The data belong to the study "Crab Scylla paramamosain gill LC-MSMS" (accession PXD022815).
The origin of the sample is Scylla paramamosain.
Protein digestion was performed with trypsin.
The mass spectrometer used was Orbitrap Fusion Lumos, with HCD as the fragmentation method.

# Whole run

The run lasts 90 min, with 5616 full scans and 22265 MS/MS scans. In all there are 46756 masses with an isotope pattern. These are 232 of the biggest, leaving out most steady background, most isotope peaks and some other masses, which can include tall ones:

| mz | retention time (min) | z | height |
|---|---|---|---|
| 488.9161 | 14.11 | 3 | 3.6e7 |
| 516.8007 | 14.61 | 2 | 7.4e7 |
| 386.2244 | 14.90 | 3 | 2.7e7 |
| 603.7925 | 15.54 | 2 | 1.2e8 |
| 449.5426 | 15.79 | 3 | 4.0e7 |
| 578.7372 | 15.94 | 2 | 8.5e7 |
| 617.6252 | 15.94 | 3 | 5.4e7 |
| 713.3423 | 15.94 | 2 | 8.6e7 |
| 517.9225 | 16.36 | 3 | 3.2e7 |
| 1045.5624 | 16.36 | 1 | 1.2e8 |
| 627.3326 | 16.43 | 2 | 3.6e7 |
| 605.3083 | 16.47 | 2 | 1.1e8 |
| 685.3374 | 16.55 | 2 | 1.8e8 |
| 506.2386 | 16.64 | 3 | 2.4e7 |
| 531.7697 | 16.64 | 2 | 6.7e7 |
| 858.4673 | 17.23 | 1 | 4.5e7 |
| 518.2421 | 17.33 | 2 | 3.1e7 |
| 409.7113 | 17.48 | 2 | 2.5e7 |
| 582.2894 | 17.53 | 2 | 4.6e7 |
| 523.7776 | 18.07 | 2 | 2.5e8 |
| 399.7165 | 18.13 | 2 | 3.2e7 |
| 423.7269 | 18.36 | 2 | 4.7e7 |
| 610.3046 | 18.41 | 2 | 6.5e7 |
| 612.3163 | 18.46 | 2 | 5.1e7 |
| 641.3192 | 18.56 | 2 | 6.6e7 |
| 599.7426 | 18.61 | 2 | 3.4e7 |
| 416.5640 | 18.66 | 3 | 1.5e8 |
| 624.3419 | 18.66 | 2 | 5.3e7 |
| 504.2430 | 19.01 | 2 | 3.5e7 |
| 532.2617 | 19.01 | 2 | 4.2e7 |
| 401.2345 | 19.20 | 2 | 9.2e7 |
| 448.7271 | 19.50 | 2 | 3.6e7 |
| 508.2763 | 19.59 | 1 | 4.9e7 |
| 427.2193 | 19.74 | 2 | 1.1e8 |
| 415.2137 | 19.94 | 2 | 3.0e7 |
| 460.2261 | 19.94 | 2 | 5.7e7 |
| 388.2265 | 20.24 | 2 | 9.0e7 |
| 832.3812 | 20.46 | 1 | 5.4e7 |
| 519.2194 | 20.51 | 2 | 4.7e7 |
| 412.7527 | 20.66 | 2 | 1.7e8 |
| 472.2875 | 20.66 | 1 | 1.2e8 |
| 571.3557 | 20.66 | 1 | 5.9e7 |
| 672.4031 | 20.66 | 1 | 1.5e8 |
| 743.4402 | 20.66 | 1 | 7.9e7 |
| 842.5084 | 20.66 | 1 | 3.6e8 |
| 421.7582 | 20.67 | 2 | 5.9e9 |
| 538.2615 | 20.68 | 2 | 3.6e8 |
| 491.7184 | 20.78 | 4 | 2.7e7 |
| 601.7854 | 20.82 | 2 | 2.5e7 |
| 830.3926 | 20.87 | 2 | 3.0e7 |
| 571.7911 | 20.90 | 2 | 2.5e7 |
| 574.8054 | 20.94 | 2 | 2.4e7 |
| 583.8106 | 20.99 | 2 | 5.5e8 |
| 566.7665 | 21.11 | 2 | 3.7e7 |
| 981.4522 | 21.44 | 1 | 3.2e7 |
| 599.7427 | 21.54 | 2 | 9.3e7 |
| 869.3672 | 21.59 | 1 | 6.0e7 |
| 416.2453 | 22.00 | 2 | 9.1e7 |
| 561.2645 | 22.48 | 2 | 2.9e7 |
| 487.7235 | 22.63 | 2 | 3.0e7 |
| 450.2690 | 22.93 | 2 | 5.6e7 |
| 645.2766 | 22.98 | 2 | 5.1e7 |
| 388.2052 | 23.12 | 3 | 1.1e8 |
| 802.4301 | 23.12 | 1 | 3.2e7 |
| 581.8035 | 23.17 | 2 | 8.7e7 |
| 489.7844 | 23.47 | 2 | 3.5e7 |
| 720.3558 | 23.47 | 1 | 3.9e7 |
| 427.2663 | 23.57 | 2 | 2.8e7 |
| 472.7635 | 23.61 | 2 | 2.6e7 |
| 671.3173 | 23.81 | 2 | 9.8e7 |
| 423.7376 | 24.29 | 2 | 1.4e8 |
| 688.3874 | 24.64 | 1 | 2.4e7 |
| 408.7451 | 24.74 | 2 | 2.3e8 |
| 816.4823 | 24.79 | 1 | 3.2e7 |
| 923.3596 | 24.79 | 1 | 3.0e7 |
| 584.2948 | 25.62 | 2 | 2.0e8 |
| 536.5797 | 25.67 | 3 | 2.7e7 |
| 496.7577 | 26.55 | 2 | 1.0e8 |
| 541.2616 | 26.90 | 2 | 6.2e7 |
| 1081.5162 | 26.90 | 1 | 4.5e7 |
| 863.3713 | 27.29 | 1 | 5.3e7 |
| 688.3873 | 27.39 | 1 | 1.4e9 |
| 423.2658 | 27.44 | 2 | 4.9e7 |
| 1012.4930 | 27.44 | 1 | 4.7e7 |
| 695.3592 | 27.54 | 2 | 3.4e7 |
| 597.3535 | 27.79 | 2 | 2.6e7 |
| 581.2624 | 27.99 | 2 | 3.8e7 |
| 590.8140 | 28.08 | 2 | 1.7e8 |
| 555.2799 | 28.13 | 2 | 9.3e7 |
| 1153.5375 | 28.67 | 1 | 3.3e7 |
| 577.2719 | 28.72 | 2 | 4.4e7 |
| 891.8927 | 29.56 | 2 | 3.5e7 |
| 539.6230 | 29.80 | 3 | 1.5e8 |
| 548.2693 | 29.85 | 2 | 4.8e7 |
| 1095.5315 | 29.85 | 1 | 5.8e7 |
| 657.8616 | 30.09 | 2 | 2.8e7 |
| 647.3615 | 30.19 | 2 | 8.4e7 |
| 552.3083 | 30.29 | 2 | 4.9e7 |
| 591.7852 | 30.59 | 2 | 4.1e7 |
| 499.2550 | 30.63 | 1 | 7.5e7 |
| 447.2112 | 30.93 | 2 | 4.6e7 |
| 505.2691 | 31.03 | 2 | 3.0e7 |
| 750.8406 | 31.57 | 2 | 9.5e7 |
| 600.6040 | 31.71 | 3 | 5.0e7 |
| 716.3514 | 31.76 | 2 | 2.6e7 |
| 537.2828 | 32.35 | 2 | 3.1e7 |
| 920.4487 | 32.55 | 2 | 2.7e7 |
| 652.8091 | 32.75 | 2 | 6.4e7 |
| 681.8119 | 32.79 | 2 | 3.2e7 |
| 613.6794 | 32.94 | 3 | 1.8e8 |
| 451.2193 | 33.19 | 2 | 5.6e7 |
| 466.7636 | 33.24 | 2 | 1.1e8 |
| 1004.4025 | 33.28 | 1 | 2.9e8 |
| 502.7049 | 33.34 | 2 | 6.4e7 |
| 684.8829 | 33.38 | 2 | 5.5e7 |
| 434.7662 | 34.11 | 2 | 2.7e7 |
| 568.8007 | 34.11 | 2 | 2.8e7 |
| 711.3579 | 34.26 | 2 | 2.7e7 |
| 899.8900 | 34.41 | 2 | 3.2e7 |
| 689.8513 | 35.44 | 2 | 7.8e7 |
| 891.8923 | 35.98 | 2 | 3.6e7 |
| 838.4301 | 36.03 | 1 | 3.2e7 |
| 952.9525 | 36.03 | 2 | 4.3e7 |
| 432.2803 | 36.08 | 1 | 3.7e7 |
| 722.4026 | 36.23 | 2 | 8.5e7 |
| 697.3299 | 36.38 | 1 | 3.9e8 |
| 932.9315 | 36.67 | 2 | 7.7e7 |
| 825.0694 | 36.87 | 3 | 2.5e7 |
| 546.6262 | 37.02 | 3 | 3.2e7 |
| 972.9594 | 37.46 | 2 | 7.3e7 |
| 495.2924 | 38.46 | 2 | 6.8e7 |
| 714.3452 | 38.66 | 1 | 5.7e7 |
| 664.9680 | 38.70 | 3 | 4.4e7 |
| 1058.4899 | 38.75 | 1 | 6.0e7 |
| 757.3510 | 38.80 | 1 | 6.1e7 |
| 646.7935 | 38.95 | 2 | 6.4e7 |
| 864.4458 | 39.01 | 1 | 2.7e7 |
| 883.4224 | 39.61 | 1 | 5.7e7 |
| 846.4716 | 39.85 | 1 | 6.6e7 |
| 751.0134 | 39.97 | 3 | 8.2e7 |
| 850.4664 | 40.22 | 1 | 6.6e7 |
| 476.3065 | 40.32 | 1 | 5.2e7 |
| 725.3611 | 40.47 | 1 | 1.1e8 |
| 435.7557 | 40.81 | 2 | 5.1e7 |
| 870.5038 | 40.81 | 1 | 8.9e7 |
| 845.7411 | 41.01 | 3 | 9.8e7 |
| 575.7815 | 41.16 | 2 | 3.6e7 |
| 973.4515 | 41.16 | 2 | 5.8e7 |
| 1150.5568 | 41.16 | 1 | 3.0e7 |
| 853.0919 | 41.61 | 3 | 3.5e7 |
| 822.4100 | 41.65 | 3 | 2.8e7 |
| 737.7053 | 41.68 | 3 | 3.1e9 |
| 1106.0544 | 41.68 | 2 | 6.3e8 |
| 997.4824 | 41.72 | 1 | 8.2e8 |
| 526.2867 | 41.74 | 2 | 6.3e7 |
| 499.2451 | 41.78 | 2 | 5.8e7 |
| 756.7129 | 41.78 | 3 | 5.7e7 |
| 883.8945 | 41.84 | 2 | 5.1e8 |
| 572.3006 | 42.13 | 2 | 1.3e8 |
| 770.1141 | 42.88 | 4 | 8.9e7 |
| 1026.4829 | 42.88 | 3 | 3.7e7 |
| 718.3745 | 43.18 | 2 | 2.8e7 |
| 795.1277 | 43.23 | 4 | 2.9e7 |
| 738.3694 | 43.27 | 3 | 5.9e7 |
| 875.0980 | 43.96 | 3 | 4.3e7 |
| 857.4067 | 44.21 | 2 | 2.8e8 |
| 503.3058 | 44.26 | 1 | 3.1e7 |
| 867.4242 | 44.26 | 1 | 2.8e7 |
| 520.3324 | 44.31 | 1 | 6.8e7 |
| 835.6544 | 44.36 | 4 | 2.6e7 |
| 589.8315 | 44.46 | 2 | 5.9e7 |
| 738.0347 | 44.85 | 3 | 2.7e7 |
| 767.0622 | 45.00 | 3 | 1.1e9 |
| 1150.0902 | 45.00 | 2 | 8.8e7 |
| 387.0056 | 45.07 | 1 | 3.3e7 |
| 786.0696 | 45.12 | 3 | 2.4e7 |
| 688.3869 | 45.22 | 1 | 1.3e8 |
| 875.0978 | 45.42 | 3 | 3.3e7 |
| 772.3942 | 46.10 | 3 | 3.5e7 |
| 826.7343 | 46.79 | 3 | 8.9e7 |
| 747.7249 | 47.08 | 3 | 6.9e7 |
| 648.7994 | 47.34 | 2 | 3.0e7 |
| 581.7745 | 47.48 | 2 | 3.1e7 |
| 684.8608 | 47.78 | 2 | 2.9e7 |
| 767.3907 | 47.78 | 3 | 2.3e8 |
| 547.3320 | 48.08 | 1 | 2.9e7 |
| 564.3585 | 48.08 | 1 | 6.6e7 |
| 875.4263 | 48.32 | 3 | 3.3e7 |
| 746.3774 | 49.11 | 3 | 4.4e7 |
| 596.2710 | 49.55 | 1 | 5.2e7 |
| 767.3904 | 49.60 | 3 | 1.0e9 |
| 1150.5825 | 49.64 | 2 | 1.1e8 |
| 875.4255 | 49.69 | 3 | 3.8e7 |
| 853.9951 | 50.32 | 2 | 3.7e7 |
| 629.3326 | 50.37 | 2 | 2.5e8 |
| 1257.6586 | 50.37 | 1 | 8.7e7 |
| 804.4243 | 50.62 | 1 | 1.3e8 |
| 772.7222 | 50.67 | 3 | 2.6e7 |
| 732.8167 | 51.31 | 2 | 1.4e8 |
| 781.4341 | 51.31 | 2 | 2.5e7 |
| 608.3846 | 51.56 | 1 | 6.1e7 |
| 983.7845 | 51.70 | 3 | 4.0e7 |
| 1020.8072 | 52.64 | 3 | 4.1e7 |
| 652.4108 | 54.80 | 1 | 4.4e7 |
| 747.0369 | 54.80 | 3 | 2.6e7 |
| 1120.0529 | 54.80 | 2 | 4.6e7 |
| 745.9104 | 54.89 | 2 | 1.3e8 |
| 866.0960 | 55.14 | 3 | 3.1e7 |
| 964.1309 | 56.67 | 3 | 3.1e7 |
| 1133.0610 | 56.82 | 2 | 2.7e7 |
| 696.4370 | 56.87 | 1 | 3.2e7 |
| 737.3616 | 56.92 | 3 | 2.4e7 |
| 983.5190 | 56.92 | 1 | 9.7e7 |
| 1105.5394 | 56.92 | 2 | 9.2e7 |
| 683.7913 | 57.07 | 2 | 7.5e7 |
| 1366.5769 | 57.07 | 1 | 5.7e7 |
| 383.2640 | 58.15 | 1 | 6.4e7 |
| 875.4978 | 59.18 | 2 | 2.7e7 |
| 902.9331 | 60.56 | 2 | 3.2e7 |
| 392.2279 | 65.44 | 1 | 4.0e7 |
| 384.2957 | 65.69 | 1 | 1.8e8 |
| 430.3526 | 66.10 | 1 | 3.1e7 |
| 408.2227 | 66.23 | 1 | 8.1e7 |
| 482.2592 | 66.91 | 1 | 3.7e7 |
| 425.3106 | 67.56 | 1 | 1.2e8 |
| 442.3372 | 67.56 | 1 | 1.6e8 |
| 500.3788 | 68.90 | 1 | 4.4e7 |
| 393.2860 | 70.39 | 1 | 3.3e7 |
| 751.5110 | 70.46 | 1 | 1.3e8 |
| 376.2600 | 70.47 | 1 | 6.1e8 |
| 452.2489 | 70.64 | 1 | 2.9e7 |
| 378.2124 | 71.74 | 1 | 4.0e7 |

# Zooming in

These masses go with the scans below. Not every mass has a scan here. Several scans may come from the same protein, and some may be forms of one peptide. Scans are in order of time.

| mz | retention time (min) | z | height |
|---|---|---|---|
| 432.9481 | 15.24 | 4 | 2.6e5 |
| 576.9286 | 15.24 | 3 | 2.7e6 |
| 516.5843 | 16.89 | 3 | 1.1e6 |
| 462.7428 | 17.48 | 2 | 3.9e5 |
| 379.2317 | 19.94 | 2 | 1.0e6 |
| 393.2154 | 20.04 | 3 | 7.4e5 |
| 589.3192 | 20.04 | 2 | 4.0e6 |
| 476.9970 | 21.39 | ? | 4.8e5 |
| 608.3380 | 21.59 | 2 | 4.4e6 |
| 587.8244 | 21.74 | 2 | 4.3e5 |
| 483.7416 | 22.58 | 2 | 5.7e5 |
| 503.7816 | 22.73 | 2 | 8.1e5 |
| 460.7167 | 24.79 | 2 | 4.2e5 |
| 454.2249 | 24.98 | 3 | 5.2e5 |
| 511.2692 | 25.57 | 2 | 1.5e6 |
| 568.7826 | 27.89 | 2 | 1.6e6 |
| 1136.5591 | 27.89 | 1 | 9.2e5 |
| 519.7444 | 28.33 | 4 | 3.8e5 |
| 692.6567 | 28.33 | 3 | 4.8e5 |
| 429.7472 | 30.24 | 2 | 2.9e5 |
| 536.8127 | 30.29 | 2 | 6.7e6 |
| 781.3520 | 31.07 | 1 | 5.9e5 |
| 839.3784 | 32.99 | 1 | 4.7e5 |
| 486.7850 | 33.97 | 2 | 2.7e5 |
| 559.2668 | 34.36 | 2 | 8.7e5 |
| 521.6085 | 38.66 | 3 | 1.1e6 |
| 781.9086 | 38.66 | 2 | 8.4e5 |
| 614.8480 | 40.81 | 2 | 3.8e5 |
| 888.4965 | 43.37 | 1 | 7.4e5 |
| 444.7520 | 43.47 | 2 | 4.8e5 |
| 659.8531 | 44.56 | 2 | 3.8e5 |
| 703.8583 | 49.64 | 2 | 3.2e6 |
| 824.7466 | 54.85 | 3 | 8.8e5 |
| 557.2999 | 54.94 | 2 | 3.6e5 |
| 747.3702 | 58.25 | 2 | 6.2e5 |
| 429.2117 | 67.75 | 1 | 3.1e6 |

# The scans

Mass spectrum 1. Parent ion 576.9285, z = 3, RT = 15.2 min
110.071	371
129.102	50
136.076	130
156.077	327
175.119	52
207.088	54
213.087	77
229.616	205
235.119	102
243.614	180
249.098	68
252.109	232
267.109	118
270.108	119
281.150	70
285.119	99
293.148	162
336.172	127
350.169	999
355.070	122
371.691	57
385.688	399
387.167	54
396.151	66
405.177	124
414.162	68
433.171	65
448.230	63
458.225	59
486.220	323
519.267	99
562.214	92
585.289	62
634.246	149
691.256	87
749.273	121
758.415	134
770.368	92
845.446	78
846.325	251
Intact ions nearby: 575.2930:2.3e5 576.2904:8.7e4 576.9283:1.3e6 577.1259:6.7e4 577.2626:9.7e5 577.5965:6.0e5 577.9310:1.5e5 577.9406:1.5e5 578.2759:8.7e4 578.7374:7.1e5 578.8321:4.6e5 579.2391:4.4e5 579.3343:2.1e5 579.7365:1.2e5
Candidate: HNPHVNALPDGYEEH
Estimated probability: 99%
Fragment ions: 156.077: y1 | 285.119: y2 | 414.162: y3 | 634.246: y5 | 749.273: y6 | 846.325: y7 | 252.109: b2 | 486.220: b4 | 243.614: b4(2+) | 585.289: b5 | 293.148: b5(2+) | 350.169: b6(2+) | 770.368: b7 | 385.688: b7(2+) | 267.109: y2-H2O | 396.151: y3-H2O | 458.225: a4 | 213.087: internal PD | 235.119: internal PH | 270.108: internal PDG | 433.171: internal PDGY | 448.230: internal NPHV | 519.267: internal PHVNA | 562.214: internal PDGYE | 691.256: internal PDGYEE | 110.071: imm H | 136.076: imm Y

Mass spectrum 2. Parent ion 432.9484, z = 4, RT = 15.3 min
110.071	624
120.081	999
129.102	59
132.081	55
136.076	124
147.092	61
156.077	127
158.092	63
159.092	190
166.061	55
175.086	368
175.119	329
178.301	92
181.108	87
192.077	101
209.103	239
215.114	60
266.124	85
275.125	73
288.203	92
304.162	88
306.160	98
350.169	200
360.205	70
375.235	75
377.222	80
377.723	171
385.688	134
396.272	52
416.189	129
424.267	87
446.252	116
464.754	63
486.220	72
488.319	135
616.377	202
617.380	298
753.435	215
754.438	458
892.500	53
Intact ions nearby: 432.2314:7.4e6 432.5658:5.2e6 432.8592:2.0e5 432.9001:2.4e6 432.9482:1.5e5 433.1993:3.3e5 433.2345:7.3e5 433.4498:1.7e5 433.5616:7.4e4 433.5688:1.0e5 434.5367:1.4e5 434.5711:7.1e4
Candidate: HNPHVNALPDGYEEH
Estimated probability: 45%
Fragment ions: 156.077: y1 | 175.086: b3(2+) | 486.220: b4 | 350.169: b6(2+) | 385.688: b7(2+) | 110.071: imm H | 136.076: imm Y

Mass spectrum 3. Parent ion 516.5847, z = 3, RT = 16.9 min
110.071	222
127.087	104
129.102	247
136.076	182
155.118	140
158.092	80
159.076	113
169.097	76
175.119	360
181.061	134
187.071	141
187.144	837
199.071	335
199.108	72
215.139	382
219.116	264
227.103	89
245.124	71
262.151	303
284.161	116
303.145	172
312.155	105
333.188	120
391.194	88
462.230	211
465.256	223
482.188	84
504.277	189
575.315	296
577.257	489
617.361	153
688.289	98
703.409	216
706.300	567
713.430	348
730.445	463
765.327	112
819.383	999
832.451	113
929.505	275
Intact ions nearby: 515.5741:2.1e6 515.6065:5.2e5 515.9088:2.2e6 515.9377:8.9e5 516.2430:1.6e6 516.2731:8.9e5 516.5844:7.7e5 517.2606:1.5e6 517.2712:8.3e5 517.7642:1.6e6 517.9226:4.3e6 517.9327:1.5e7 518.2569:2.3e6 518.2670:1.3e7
Candidate: M[+15.9949]VDAADPEKIEASR
Estimated probability: 99%
Fragment ions: 175.119: y1 | 262.151: y2 | 333.188: y3 | 462.230: y4 | 575.315: y5 | 703.409: y6 | 832.451: y7 | 929.505: y8 | 465.256: y8(2+) | 158.092: y1-NH3 | 245.124: y2-NH3 | 219.116: a2

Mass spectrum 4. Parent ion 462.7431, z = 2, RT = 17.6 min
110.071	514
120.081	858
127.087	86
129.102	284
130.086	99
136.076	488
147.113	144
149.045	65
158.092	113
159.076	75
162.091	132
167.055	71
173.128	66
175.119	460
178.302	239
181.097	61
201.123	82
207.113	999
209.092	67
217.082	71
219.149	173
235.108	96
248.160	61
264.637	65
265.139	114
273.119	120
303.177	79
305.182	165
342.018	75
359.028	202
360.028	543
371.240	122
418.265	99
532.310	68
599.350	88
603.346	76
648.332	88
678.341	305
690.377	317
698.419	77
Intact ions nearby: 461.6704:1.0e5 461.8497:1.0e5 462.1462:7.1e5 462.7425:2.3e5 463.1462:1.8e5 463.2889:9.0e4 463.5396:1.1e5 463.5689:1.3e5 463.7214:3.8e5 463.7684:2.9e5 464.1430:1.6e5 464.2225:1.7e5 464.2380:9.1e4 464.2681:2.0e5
Candidate: SFSANLGTK
Estimated probability: 99%
Fragment ions: 147.113: y1 | 248.160: y2 | 305.182: y3 | 418.265: y4 | 532.310: y5 | 603.346: y6 | 690.377: y7 | 235.108: b2 | 129.102: y1-H2O | 130.086: y1-NH3 | 201.123: y4-NH3(2+) | 207.113: a2 | 273.119: internal SAN | 120.081: imm F

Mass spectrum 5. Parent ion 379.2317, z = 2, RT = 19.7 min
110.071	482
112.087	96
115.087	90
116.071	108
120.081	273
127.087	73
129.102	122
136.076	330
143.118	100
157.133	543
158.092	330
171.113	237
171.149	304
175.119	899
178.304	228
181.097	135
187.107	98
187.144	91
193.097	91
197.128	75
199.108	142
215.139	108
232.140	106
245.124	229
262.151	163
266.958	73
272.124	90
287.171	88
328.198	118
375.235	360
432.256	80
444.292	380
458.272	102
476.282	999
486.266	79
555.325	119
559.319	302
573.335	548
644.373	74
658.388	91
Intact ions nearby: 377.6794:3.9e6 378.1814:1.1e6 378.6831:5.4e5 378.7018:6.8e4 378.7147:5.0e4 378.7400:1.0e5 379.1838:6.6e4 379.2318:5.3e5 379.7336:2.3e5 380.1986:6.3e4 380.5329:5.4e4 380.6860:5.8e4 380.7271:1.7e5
Candidate: VVDVGLR
Estimated probability: 95%
Fragment ions: 175.119: y1 | 444.292: y4 | 559.319: y5 | 658.388: y6 | 158.092: y1-NH3 | 328.198: y3-NH3 | 171.149: a2 | 272.124: internal DVG | 112.087: imm R-NH3

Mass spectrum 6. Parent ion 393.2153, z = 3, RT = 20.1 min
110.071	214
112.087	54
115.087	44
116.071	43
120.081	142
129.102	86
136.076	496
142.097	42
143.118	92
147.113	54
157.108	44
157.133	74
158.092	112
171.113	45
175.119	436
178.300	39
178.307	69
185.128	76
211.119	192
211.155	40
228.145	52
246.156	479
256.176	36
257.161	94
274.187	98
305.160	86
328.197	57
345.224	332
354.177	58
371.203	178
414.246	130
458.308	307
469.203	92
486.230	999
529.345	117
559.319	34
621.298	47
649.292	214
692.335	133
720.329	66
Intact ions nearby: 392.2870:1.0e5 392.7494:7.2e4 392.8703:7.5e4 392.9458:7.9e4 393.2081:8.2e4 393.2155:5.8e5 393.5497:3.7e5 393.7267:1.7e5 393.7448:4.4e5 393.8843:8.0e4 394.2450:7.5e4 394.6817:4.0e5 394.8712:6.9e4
Candidate: RVDDYALAVR
Estimated probability: 99%
Fragment ions: 175.119: y1 | 274.187: y2 | 345.224: y3 | 458.308: y4 | 529.345: y5 | 256.176: b2 | 371.203: b3 | 486.230: b4 | 649.292: b5 | 720.329: b6 | 157.108: y1-H2O | 158.092: y1-NH3 | 257.161: y2-NH3 | 328.197: y3-NH3 | 120.081: b2-NH3(2+) | 354.177: b3-NH3 | 469.203: b4-NH3 | 621.298: a5 | 692.335: a6 | 143.118: internal AV-CO | 157.133: internal AL-CO | 171.113: internal AV | 185.128: internal AL | 112.087: imm R-NH3 | 136.076: imm Y

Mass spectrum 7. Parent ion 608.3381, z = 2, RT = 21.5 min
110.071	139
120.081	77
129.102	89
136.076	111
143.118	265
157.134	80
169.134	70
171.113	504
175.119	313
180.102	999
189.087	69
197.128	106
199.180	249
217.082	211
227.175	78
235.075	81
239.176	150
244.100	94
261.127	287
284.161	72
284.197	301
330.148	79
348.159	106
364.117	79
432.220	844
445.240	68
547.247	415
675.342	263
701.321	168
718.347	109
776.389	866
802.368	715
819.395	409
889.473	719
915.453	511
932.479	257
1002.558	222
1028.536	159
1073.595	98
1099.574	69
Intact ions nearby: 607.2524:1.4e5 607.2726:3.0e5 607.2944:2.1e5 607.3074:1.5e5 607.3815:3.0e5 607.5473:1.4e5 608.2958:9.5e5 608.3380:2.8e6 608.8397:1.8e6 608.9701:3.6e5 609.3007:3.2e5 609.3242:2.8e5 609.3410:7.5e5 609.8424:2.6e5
Candidate: VAIITK[+43.0058]DGAER
Estimated probability: 90%
Fragment ions: 175.119: y1 | 432.220: y4 | 547.247: y5 | 718.347: y6 | 819.395: y7 | 932.479: y8 | 171.113: b2 | 284.197: b3 | 701.321: y6-NH3 | 802.368: y7-NH3 | 915.453: y8-NH3 | 1028.536: y9-NH3 | 1099.574: y10-NH3 | 143.118: a2 | 199.180: internal II-CO | 227.175: internal II

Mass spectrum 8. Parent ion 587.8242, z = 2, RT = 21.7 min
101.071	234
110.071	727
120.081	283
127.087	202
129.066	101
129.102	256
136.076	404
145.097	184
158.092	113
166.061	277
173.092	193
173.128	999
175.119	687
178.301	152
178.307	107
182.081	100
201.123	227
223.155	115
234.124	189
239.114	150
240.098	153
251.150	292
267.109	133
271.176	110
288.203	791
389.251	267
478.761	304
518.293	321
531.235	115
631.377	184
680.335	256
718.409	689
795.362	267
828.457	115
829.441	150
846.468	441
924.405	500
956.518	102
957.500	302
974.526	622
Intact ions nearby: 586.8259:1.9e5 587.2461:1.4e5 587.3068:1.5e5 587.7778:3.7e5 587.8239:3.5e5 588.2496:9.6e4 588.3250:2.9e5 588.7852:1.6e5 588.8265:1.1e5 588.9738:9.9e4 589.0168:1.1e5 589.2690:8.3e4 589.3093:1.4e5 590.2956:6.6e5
Candidate: TVQQSLETIR
Estimated probability: 99%
Fragment ions: 175.119: y1 | 288.203: y2 | 389.251: y3 | 518.293: y4 | 631.377: y5 | 718.409: y6 | 846.468: y7 | 974.526: y8 | 201.123: b2 | 158.092: y1-NH3 | 271.176: y2-NH3 | 828.457: y7-H2O | 829.441: y7-NH3 | 956.518: y8-H2O | 957.500: y8-NH3 | 478.761: y8-H2O(2+) | 173.128: a2 | 101.071: imm Q

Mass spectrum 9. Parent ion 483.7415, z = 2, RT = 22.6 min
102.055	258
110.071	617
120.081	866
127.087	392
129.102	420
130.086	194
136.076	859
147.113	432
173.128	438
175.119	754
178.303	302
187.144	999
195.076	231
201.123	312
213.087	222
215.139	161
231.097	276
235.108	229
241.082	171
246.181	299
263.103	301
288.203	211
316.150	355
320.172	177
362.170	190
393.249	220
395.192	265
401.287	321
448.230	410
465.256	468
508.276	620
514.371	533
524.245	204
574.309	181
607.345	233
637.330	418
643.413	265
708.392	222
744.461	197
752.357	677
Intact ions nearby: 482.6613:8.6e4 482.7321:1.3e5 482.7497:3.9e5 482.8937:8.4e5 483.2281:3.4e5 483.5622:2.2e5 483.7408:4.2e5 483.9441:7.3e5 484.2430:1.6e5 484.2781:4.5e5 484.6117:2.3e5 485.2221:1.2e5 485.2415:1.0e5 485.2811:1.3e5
Candidate: EETVDFVK
Estimated probability: 99%
Fragment ions: 147.113: y1 | 246.181: y2 | 393.249: y3 | 508.276: y4 | 607.345: y5 | 708.392: y6 | 129.102: y1-H2O | 130.086: y1-NH3 | 241.082: b2-H2O | 102.055: a1 | 231.097: a2 | 316.150: internal TVD | 362.170: internal VDF | 120.081: imm F

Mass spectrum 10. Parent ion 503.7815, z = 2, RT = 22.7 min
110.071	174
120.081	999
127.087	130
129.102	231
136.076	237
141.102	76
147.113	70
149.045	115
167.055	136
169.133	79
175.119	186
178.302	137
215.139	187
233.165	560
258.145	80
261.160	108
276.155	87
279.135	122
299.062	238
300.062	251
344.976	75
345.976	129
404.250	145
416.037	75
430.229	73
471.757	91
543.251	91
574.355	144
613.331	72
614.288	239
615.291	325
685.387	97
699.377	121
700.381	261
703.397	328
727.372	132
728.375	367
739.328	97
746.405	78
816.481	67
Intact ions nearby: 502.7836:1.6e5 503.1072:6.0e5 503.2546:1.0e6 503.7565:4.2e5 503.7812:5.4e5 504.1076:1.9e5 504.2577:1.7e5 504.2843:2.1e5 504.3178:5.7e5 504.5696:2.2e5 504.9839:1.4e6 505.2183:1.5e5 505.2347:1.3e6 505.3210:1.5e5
Candidate: no confident match

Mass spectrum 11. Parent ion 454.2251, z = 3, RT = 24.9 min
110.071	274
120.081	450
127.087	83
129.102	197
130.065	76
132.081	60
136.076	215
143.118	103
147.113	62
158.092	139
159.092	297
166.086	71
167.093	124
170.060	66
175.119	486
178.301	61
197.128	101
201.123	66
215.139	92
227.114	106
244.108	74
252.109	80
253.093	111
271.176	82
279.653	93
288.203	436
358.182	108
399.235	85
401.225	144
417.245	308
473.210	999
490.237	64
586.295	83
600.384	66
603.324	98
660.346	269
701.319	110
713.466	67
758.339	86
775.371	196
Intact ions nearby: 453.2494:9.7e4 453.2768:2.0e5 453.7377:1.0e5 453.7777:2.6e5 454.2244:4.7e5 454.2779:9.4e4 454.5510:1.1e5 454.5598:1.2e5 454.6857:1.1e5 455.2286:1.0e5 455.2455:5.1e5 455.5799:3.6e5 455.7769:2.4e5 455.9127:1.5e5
Candidate: SRNDIDGWEIR
Estimated probability: 99%
Fragment ions: 175.119: y1 | 288.203: y2 | 417.245: y3 | 603.324: y4 | 660.346: y5 | 775.371: y6 | 358.182: b3 | 473.210: b4 | 586.295: b5 | 701.319: b6 | 758.339: b7 | 158.092: y1-NH3 | 271.176: y2-NH3 | 399.235: y3-H2O | 227.114: b2-NH3 | 244.108: internal GW | 159.092: imm W

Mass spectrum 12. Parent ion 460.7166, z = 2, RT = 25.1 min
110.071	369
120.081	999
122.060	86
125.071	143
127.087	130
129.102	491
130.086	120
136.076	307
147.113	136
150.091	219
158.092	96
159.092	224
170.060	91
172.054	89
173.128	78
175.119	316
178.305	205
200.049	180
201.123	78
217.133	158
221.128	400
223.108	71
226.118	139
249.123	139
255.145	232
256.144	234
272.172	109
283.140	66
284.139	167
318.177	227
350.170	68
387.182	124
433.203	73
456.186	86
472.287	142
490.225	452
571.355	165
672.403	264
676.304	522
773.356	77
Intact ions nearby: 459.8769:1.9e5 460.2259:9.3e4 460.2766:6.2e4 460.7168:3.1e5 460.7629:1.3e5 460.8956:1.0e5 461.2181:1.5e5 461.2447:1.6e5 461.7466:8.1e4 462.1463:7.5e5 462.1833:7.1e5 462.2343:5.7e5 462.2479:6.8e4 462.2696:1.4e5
Candidate: FPWGDGNK
Estimated probability: 99%
Fragment ions: 147.113: y1 | 318.177: y3 | 433.203: y4 | 490.225: y5 | 676.304: y6 | 773.356: y7 | 387.182: y7(2+) | 129.102: y1-H2O | 130.086: y1-NH3 | 217.133: a2 | 456.186: internal PWGD | 120.081: imm F | 159.092: imm W

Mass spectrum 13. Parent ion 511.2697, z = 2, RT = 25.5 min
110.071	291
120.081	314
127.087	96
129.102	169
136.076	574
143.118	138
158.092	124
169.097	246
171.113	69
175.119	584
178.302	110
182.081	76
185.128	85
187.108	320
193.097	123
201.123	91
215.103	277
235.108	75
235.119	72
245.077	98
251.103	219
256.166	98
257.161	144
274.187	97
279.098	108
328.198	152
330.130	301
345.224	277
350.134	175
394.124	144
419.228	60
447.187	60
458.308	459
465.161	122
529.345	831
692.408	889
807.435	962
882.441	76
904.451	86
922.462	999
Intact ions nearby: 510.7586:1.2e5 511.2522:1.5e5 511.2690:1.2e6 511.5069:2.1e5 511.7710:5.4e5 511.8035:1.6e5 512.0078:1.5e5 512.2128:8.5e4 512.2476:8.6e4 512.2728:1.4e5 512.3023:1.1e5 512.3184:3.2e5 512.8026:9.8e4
Relative to scan 6, this peptide measures about 156.10 Da lighter. Shared peaks include that scan's y1, y2, y3, y4 and y5. Shifted by that mass: scan 6's b3 to 215.103 (b2 here), b4 to 330.130 (b3 here).
Candidate: VDDYALAVR
Estimated probability: 99%
Fragment ions: 175.119: y1 | 274.187: y2 | 345.224: y3 | 458.308: y4 | 529.345: y5 | 692.408: y6 | 807.435: y7 | 922.462: y8 | 215.103: b2 | 330.130: b3 | 158.092: y1-NH3 | 257.161: y2-NH3 | 328.198: y3-NH3 | 904.451: y8-H2O | 187.108: a2 | 143.118: internal AV-CO | 171.113: internal AV | 185.128: internal AL | 235.108: internal YA | 251.103: internal DY-CO | 256.166: internal ALA | 279.098: internal DY | 350.134: internal DYA | 394.124: internal DDY | 419.228: internal YALA | 465.161: internal DDYA | 136.076: imm Y

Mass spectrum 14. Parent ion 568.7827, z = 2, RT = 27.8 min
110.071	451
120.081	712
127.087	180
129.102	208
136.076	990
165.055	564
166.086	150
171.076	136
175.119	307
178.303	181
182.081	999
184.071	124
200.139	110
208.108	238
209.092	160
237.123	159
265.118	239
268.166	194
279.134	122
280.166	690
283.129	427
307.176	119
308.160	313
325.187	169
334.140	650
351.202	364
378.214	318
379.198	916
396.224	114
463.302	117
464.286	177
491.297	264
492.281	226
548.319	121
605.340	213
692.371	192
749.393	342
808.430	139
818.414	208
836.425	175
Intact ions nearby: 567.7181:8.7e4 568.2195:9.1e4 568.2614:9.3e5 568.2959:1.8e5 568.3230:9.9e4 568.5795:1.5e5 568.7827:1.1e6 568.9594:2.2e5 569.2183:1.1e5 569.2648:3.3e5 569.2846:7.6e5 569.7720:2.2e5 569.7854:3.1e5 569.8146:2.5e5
Candidate: QPVAIGGSGSTY
Estimated probability: 90%
Fragment ions: 182.081: y1 | 283.129: y2 | 325.187: b3 | 396.224: b4 | 265.118: y2-H2O | 208.108: b2-H2O | 209.092: b2-NH3 | 307.176: b3-H2O | 308.160: b3-NH3 | 378.214: b4-H2O | 379.198: b4-NH3 | 491.297: b5-H2O | 492.281: b5-NH3 | 548.319: b6-H2O | 605.340: b7-H2O | 692.371: b8-H2O | 749.393: b9-H2O | 836.425: b10-H2O | 268.166: internal PVA | 136.076: imm Y

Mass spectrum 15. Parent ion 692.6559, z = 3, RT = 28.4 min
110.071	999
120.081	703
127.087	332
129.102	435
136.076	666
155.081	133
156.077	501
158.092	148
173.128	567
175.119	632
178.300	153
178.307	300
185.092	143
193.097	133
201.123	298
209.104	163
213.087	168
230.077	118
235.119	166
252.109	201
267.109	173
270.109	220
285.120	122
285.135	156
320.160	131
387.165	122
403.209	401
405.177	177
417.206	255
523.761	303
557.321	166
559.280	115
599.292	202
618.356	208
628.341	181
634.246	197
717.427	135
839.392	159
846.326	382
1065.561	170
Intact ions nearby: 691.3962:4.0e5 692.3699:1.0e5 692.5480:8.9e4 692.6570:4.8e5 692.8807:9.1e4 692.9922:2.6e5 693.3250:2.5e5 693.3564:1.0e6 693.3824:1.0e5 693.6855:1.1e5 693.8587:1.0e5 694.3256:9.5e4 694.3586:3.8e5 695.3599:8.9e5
Relative to scan 1, the neutral mass is about 347.18 Da heavier. Recurring here: scan 1's y1, y2, y5 and y7. Shifted by that mass, divided by the ion's charge: scan 1's b2 to 599.292 (b5 here), b4(2+) to 417.206 (b7(2+) here), b6(2+) to 523.761 (b9(2+) here), b7(2+) to 559.280 (b10(2+) here).
Candidate: SLFHNPHVNALPDGYEEH
Estimated probability: 99%
Fragment ions: 156.077: y1 | 285.120: y2 | 634.246: y5 | 846.326: y7 | 201.123: b2 | 599.292: b5 | 417.206: b7(2+) | 523.761: b9(2+) | 559.280: b10(2+) | 267.109: y2-H2O | 173.128: a2 | 185.092: internal PD-CO | 213.087: internal PD | 235.119: internal PH | 252.109: internal HN | 270.109: internal PDG | 285.135: internal FH | 110.071: imm H | 120.081: imm F | 136.076: imm Y

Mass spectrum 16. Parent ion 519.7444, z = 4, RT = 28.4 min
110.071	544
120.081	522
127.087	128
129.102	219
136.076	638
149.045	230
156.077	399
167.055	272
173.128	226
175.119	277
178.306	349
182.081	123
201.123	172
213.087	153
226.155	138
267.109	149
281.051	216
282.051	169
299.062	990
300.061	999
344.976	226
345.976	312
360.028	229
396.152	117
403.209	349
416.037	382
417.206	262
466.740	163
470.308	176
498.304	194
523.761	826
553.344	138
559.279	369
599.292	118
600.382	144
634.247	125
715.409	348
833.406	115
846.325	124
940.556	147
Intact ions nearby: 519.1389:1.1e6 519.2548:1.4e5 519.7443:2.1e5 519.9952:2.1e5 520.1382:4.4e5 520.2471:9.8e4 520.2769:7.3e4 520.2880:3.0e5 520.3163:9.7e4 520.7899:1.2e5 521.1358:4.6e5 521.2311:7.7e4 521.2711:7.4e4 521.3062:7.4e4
The same neutral mass as scan 15, at another charge and at about the same time. Recurring here: scan 15's b2, b5, b7(2+), b9(2+), b10(2+), y1, y5 and y7.
Candidate: SLFHNPHVNALPDGYEEH
Estimated probability: 99%
Fragment ions: 156.077: y1 | 634.247: y5 | 846.325: y7 | 201.123: b2 | 599.292: b5 | 833.406: b7 | 417.206: b7(2+) | 466.740: b8(2+) | 523.761: b9(2+) | 559.279: b10(2+) | 267.109: y2-H2O | 396.152: y3-H2O | 173.128: a2 | 213.087: internal PD | 110.071: imm H | 120.081: imm F | 136.076: imm Y

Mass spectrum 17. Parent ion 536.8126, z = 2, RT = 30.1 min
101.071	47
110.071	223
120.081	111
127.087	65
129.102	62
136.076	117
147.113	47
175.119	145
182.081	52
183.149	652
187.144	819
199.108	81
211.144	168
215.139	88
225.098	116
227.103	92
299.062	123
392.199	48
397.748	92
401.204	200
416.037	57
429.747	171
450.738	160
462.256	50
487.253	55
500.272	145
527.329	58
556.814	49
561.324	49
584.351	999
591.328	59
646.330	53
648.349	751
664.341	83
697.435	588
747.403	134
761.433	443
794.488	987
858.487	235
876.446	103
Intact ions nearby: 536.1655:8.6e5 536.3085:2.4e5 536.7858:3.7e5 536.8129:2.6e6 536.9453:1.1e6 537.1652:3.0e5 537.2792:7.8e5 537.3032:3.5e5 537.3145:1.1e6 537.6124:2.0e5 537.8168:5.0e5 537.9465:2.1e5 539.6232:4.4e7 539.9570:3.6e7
Candidate: TIPLGGM[+15.9949]IVR
Estimated probability: 99%
Fragment ions: 175.119: y1 | 591.328: y5 | 648.349: y6 | 761.433: y7 | 858.487: y8 | 429.747: y8(2+) | 215.139: b2 | 527.329: y5-CH4SO | 584.351: y6-CH4SO | 697.435: y7-CH4SO | 794.488: y8-CH4SO | 397.748: y8-CH4SO(2+) | 187.144: a2

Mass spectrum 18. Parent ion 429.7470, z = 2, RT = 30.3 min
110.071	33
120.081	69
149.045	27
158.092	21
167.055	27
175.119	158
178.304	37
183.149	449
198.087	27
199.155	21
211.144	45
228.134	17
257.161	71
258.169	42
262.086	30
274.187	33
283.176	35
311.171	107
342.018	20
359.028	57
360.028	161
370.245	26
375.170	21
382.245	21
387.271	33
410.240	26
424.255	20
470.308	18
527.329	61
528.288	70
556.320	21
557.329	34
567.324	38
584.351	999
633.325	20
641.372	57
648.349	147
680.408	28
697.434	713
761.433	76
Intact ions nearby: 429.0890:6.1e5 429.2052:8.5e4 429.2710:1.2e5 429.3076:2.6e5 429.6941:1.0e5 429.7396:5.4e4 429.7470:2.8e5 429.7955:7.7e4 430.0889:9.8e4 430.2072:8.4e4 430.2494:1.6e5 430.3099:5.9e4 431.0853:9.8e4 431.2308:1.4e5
Against scan 17, this peptide measures about 214.13 Da lighter. Shared peaks include that scan's y1, y6 and y7.
Candidate: PLGGM[+15.9949]IVR
Estimated probability: 99%
Fragment ions: 175.119: y1 | 274.187: y2 | 387.271: y3 | 648.349: y6 | 761.433: y7 | 211.144: b2 | 158.092: y1-NH3 | 257.161: y2-NH3 | 370.245: y3-NH3 | 470.308: y4-CH4SO | 527.329: y5-CH4SO | 584.351: y6-CH4SO | 697.434: y7-CH4SO | 183.149: a2 | 228.134: internal LGG | 262.086: internal GGM[+15.9949] | 375.170: internal LGGM[+15.9949]

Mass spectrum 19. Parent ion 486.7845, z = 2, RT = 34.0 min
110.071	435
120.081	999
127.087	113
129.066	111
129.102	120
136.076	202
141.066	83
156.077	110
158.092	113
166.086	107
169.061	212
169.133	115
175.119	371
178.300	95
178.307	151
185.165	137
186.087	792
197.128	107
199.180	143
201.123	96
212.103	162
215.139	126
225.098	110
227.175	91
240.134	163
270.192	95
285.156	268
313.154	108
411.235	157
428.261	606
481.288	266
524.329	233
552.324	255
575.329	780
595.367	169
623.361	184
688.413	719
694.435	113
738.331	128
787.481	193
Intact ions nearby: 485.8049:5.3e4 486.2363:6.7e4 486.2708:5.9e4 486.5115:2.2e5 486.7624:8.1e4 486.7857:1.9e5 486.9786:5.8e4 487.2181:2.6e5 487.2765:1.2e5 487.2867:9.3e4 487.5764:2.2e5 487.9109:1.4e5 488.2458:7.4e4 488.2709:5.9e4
Candidate: ANVLFPVGR
Estimated probability: 95%
Fragment ions: 175.119: y1 | 428.261: y4 | 575.329: y5 | 688.413: y6 | 787.481: y7 | 186.087: b2 | 285.156: b3 | 411.235: y4-NH3 | 169.061: b2-NH3 | 158.092: a2 | 169.133: internal PV-CO | 197.128: internal PV | 120.081: imm F

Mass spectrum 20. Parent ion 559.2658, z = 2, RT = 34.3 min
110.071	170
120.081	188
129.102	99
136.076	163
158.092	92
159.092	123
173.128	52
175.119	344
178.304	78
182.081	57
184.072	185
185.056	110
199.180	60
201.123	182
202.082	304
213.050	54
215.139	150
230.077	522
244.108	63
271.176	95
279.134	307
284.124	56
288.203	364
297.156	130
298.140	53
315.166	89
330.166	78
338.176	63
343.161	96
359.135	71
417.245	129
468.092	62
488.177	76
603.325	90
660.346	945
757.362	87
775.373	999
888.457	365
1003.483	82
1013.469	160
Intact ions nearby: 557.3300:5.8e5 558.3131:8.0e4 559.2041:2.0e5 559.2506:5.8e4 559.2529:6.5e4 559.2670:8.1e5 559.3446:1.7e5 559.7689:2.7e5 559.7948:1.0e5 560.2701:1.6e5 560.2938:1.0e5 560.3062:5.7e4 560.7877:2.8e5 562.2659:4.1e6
Relative to scan 11, this peptide measures about 243.14 Da lighter. The peaks in common include scan 11's y1, y2, y3, y4, y5 and y6. Moved by the same mass: scan 11's b4 to 230.077 (b2 here), b5 to 343.161 (b3 here).
Candidate: NDIDGWEIR
Estimated probability: 99%
Fragment ions: 175.119: y1 | 288.203: y2 | 417.245: y3 | 603.325: y4 | 660.346: y5 | 775.373: y6 | 888.457: y7 | 1003.483: y8 | 230.077: b2 | 343.161: b3 | 158.092: y1-NH3 | 271.176: y2-NH3 | 757.362: y6-H2O | 213.050: b2-NH3 | 202.082: a2 | 315.166: a3 | 244.108: internal GW | 359.135: internal DGW | 488.177: internal DGWE | 159.092: imm W

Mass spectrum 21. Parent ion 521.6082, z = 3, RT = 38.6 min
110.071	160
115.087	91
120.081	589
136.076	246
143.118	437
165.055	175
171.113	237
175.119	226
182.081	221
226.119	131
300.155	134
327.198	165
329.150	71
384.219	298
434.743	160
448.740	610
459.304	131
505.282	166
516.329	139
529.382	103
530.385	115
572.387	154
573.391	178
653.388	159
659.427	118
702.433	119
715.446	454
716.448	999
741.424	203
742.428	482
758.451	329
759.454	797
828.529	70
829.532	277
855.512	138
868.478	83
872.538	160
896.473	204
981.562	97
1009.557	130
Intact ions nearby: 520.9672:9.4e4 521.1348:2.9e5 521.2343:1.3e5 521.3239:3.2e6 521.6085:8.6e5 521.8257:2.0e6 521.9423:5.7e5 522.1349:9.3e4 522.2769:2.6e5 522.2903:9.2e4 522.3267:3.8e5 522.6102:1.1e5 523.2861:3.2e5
Candidate: RVFLHNELPQFY
Estimated probability: 99%
Fragment ions: 182.081: y1 | 329.150: y2 | 516.329: b4 | 653.388: b5 | 327.198: b5(2+) | 384.219: b6(2+) | 896.473: b7 | 448.740: b7(2+) | 1009.557: b8 | 505.282: b8(2+) | 120.081: b2-NH3(2+) | 868.478: a7 | 981.562: a8 | 110.071: imm H | 136.076: imm Y

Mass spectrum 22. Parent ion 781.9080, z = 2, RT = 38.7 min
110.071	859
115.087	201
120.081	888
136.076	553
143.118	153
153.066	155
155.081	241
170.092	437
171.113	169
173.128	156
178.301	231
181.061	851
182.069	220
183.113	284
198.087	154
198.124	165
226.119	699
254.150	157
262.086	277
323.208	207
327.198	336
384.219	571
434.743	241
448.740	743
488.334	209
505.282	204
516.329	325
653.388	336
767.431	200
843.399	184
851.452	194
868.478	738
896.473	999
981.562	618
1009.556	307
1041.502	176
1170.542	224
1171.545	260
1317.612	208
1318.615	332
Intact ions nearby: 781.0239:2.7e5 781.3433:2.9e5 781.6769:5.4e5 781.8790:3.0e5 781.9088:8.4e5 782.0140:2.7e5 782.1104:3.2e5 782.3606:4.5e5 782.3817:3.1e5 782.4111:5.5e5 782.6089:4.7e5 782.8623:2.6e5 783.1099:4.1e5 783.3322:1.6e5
The same neutral mass as scan 21, at another charge and at about the same time. Shared peaks include scan 21's b4, b5, b6(2+), b7, b7(2+), b8 and b8(2+).
Candidate: RVFLHNELPQFY
Estimated probability: 65%
Fragment ions: 516.329: b4 | 653.388: b5 | 767.431: b6 | 384.219: b6(2+) | 896.473: b7 | 448.740: b7(2+) | 1009.556: b8 | 505.282: b8(2+) | 488.334: a4 | 868.478: a7 | 981.562: a8 | 198.124: internal PQ-CO | 226.119: internal PQ | 110.071: imm H | 120.081: imm F | 136.076: imm Y

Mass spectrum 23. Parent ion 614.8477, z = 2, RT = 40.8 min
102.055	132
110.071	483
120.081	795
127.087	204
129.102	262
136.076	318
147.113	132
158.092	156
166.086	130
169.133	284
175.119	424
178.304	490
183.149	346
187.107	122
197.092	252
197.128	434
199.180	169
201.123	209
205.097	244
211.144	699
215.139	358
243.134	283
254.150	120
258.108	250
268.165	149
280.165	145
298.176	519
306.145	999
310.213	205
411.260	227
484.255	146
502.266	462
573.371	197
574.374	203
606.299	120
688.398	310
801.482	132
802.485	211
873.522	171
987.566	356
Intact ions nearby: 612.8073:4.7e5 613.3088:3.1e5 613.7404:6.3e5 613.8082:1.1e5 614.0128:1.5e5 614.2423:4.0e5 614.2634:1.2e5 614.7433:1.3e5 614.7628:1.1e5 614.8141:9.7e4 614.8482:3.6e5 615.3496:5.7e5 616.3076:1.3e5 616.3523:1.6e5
Candidate: LENAIDLTAIR
Estimated probability: 99%
Fragment ions: 175.119: y1 | 573.371: y5 | 688.398: y6 | 801.482: y7 | 243.134: b2 | 158.092: y1-NH3 | 215.139: a2 | 102.055: imm E

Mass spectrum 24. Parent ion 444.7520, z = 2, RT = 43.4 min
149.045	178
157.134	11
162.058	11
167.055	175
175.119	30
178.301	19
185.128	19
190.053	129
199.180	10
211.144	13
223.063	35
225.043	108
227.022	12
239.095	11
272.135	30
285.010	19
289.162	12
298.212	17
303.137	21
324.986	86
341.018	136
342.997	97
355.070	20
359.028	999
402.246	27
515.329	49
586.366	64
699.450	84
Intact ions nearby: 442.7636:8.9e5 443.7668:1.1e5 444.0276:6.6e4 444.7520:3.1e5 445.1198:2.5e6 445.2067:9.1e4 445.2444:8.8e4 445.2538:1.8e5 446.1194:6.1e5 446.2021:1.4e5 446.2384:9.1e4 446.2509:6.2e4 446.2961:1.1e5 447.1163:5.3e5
Candidate: [+42.0106]-M[+15.9949]LALINR
Estimated probability: 99%
Fragment ions: 175.119: y1 | 289.162: y2 | 402.246: y3 | 515.329: y4 | 586.366: y5 | 699.450: y6 | 190.053: b1 | 303.137: b2 | 272.135: y2-NH3 | 162.058: a1

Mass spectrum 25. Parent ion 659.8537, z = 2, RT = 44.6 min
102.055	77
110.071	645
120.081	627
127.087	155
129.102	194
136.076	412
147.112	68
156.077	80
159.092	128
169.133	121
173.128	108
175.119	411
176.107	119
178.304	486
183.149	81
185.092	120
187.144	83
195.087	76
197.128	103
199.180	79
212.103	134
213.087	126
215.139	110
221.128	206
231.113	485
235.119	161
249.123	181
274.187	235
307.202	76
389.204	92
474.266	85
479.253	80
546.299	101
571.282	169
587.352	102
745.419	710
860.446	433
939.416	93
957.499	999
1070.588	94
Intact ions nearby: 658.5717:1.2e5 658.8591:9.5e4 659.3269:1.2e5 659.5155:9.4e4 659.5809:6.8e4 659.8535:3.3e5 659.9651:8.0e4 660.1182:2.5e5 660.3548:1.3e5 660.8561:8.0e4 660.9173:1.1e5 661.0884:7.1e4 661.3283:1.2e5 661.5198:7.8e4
Candidate: FTLPDGTLAEVR
Estimated probability: 99%
Fragment ions: 175.119: y1 | 274.187: y2 | 474.266: y4 | 587.352: y5 | 745.419: y7 | 860.446: y8 | 957.499: y9 | 479.253: y9(2+) | 1070.588: y10 | 249.123: b2 | 231.113: b2-H2O | 221.128: a2 | 185.092: internal PD-CO | 187.144: internal TL-CO | 197.128: internal TL-H2O | 213.087: internal PD | 215.139: internal TL | 102.055: imm E | 120.081: imm F

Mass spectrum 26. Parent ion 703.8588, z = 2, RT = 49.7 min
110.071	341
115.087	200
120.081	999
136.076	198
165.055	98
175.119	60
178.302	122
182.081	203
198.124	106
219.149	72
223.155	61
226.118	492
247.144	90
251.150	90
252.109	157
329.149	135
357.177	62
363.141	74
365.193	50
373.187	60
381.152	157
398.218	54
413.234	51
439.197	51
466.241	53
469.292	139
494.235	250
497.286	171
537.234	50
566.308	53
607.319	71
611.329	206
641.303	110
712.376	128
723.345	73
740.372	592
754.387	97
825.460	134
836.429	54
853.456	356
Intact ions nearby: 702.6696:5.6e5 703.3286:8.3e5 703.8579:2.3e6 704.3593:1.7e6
Against scan 21, the neutral mass is about 156.10 Da lighter. Shared peaks include scan 21's y1 and y2. Moved by the same mass: that scan's b5 to 497.286 (b4 here), b7 to 740.372 (b6 here), b8 to 853.456 (b7 here).
Candidate: VFLHNELPQFY
Estimated probability: 99%
Fragment ions: 182.081: y1 | 329.149: y2 | 247.144: b2 | 497.286: b4 | 611.329: b5 | 740.372: b6 | 853.456: b7 | 439.197: y3-H2O | 537.234: y4-NH3 | 723.345: b6-NH3 | 836.429: b7-NH3 | 219.149: a2 | 469.292: a4 | 712.376: a6 | 825.460: a7 | 198.124: internal PQ-CO | 223.155: internal LH-CO | 226.118: internal PQ | 251.150: internal LH | 252.109: internal HN | 357.177: internal NEL | 363.141: internal HNE-H2O | 365.193: internal LHN | 373.187: internal PQF | 381.152: internal HNE | 398.218: internal FLH | 494.235: internal LHNE | 110.071: imm H | 120.081: imm F | 136.076: imm Y

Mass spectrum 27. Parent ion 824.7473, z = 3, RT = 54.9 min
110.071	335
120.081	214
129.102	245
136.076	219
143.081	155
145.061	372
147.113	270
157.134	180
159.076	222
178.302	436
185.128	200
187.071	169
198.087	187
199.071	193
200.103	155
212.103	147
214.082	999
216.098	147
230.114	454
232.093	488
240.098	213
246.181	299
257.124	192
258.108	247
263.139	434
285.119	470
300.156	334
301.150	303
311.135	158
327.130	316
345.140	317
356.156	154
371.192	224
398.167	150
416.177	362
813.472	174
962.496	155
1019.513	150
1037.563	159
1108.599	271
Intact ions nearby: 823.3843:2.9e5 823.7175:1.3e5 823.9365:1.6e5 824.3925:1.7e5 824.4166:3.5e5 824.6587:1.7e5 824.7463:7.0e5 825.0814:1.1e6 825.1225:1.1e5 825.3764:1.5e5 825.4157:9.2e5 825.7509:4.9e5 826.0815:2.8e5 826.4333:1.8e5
Candidate: SGSAADTQAIADIVASHM[+15.9949]ELLEVK
Estimated probability: 60%
Fragment ions: 147.113: y1 | 246.181: y2 | 145.061: b2 | 232.093: b3 | 129.102: y1-H2O | 813.472: y7-CH4SO | 1037.563: y9-CH4SO | 1108.599: y10-CH4SO | 214.082: b3-H2O | 285.119: b4-H2O | 356.156: b5-H2O | 198.087: internal GSA-H2O | 212.103: internal SAA-H2O | 216.098: internal GSA | 230.114: internal SAA | 258.108: internal AAD | 300.156: internal IAD | 301.150: internal TQA | 327.130: internal DTQ-H2O | 345.140: internal DTQ | 371.192: internal AIAD | 416.177: internal ADTQ | 110.071: imm H

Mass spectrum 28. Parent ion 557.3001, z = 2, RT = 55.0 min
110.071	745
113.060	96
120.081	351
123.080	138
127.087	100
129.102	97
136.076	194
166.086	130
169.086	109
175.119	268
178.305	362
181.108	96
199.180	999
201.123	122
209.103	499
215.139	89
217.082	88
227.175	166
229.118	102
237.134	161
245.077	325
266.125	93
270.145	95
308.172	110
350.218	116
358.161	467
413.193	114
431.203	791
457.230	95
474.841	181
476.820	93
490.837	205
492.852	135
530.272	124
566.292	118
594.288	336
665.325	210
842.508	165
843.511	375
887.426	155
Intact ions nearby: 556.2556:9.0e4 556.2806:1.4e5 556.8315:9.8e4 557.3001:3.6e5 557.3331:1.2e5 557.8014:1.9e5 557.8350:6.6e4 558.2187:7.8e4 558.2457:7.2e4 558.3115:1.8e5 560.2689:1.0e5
Candidate: LLDELVHAGF
Estimated probability: 75%
Fragment ions: 166.086: y1 | 431.203: y4 | 530.272: y5 | 887.426: y8 | 227.175: b2 | 413.193: y4-H2O | 199.180: a2 | 266.125: internal HAG | 308.172: internal VHA | 350.218: internal LVH | 358.161: internal LDE | 457.230: internal DELV | 110.071: imm H | 120.081: imm F

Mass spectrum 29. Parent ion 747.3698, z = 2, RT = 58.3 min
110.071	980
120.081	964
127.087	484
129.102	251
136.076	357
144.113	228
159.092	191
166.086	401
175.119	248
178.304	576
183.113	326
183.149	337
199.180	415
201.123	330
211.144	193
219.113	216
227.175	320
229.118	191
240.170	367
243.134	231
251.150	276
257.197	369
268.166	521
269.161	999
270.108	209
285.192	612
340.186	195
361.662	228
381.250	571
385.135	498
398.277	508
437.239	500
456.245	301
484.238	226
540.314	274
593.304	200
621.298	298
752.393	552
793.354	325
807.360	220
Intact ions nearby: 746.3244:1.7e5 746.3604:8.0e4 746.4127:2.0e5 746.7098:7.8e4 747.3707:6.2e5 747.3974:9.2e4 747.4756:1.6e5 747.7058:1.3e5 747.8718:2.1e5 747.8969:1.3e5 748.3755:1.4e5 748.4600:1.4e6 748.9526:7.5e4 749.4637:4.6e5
Candidate: FAEVQM[+15.9949]APPIEVF
Estimated probability: 55%
Fragment ions: 166.086: y1 | 219.113: b2 | 793.354: b7 | 120.081: imm F

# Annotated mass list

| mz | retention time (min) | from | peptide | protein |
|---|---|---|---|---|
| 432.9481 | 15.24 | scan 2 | HNPHVNALPDGYEEH (only a guess) | Cytochrome c oxidase subunit (A0AAW0T9K8), if the peptide is right |
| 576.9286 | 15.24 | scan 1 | HNPHVNALPDGYEEH | Cytochrome c oxidase subunit (A0AAW0T9K8) |
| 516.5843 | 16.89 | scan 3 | M[+15.9949]VDAADPEKIEASR | ADP-ribosylation factor-like protein 8B-A (A0AAW0TAY4) |
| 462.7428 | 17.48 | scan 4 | SFSANLGTK | Uncharacterized protein (A0AAW0SPC9) |
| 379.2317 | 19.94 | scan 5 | VVDVGLR | Trifunctional enzyme subunit alpha, mitochondrial (A0AAW0SVH0) |
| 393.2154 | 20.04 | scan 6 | RVDDYALAVR | Cytochrome c oxidase subunit 5A, mitochondrial (A0AAW0UPW0) |
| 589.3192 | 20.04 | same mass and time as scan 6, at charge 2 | RVDDYALAVR | Cytochrome c oxidase subunit 5A, mitochondrial (A0AAW0UPW0) |
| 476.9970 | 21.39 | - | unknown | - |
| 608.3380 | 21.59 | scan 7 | VAIITK[+43.0058]DGAER | Proteasome subunit beta (A0AAW0TIU8) |
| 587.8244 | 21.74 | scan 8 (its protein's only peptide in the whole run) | TVQQSLETIR | Aminopeptidase (A0AAW0UZP2) (rests on one peptide) |
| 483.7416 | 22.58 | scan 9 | EETVDFVK | Proteasome subunit beta (A0AAW0TIU8) |
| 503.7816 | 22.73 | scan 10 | unknown | - |
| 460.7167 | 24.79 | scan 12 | FPWGDGNK | Cytochrome c oxidase subunit (A0AAW0T9K8) |
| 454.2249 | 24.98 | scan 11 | SRNDIDGWEIR | Cytochrome c oxidase subunit 5A, mitochondrial (A0AAW0UPW0) |
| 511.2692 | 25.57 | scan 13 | VDDYALAVR | Cytochrome c oxidase subunit 5A, mitochondrial (A0AAW0UPW0) |
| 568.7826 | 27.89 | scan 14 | QPVAIGGSGSTY | Proteasome subunit beta (A0AAW0TIU8) |
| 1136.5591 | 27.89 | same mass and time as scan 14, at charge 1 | QPVAIGGSGSTY | Proteasome subunit beta (A0AAW0TIU8) |
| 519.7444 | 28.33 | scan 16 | SLFHNPHVNALPDGYEEH | Cytochrome c oxidase subunit (A0AAW0T9K8) |
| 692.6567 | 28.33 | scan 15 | SLFHNPHVNALPDGYEEH | Cytochrome c oxidase subunit (A0AAW0T9K8) |
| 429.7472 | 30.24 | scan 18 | PLGGM[+15.9949]IVR | Proteasome subunit beta (A0AAW0TIU8) |
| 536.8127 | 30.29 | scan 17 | TIPLGGM[+15.9949]IVR | Proteasome subunit beta (A0AAW0TIU8) |
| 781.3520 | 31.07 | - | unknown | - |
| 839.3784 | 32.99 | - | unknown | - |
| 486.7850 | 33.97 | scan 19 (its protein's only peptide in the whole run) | ANVLFPVGR | Macro domain-containing protein (A0AAW0TE80) (rests on one peptide) |
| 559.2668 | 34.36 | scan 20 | NDIDGWEIR | Cytochrome c oxidase subunit 5A, mitochondrial (A0AAW0UPW0) |
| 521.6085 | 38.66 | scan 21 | RVFLHNELPQFY | Proteasome subunit beta (A0AAW0TIU8) |
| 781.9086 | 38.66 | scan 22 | RVFLHNELPQFY (uncertain) | Proteasome subunit beta (A0AAW0TIU8), if the peptide is right |
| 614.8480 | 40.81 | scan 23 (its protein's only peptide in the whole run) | LENAIDLTAIR | Vitellogenin (A0AAW0UV35) (rests on one peptide) |
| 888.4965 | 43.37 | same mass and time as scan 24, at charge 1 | [+42.0106]-M[+15.9949]LALINR | ADP-ribosylation factor-like protein 8B-A (A0AAW0TAY4) |
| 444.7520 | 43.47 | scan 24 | [+42.0106]-M[+15.9949]LALINR | ADP-ribosylation factor-like protein 8B-A (A0AAW0TAY4) |
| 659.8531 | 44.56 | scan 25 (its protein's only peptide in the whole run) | FTLPDGTLAEVR | Uncharacterized protein (A0AAW0SQJ4) (rests on one peptide) |
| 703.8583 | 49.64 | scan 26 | VFLHNELPQFY | Proteasome subunit beta (A0AAW0TIU8) |
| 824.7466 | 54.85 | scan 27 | SGSAADTQAIADIVASHM[+15.9949]ELLEVK (uncertain) | Proteasome subunit beta (A0AAW0TIU8), if the peptide is right |
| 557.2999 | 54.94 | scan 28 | LLDELVHAGF (uncertain) | Trifunctional enzyme subunit alpha, mitochondrial (A0AAW0SVH0), if the peptide is right |
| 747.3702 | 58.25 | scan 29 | FAEVQM[+15.9949]APPIEVF (uncertain) | Aspartate aminotransferase (A0AAW0SMC7), if the peptide is right |
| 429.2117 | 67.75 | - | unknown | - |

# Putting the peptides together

- Scans 1, 12, 15 and 16: 3 peptides of Cytochrome c oxidase subunit (O3P69_009251, A0AAW0T9K8). These scans cover residues 79-104 of its 104 residues. Scan 2 may belong here too.
- Scans 3 and 24: 2 peptides of ADP-ribosylation factor-like protein 8B-A (O3P69_009327, A0AAW0TAY4). These scans cover residues 1-7 and 95-108 of its 186 residues.
- Scans 6, 11, 13 and 20: 4 peptides of Cytochrome c oxidase subunit 5A, mitochondrial (O3P69_002780, A0AAW0UPW0). These scans cover residues 86-96 and 123-132 of its 185 residues.
- Scans 7, 9, 14, 17, 18, 21 and 26: 7 peptides of Proteasome subunit beta (O3P69_017839, A0AAW0TIU8). These scans cover residues 146-167, 183-190 and 209-231 of its 233 residues. Scans 22 and 27 may belong here too.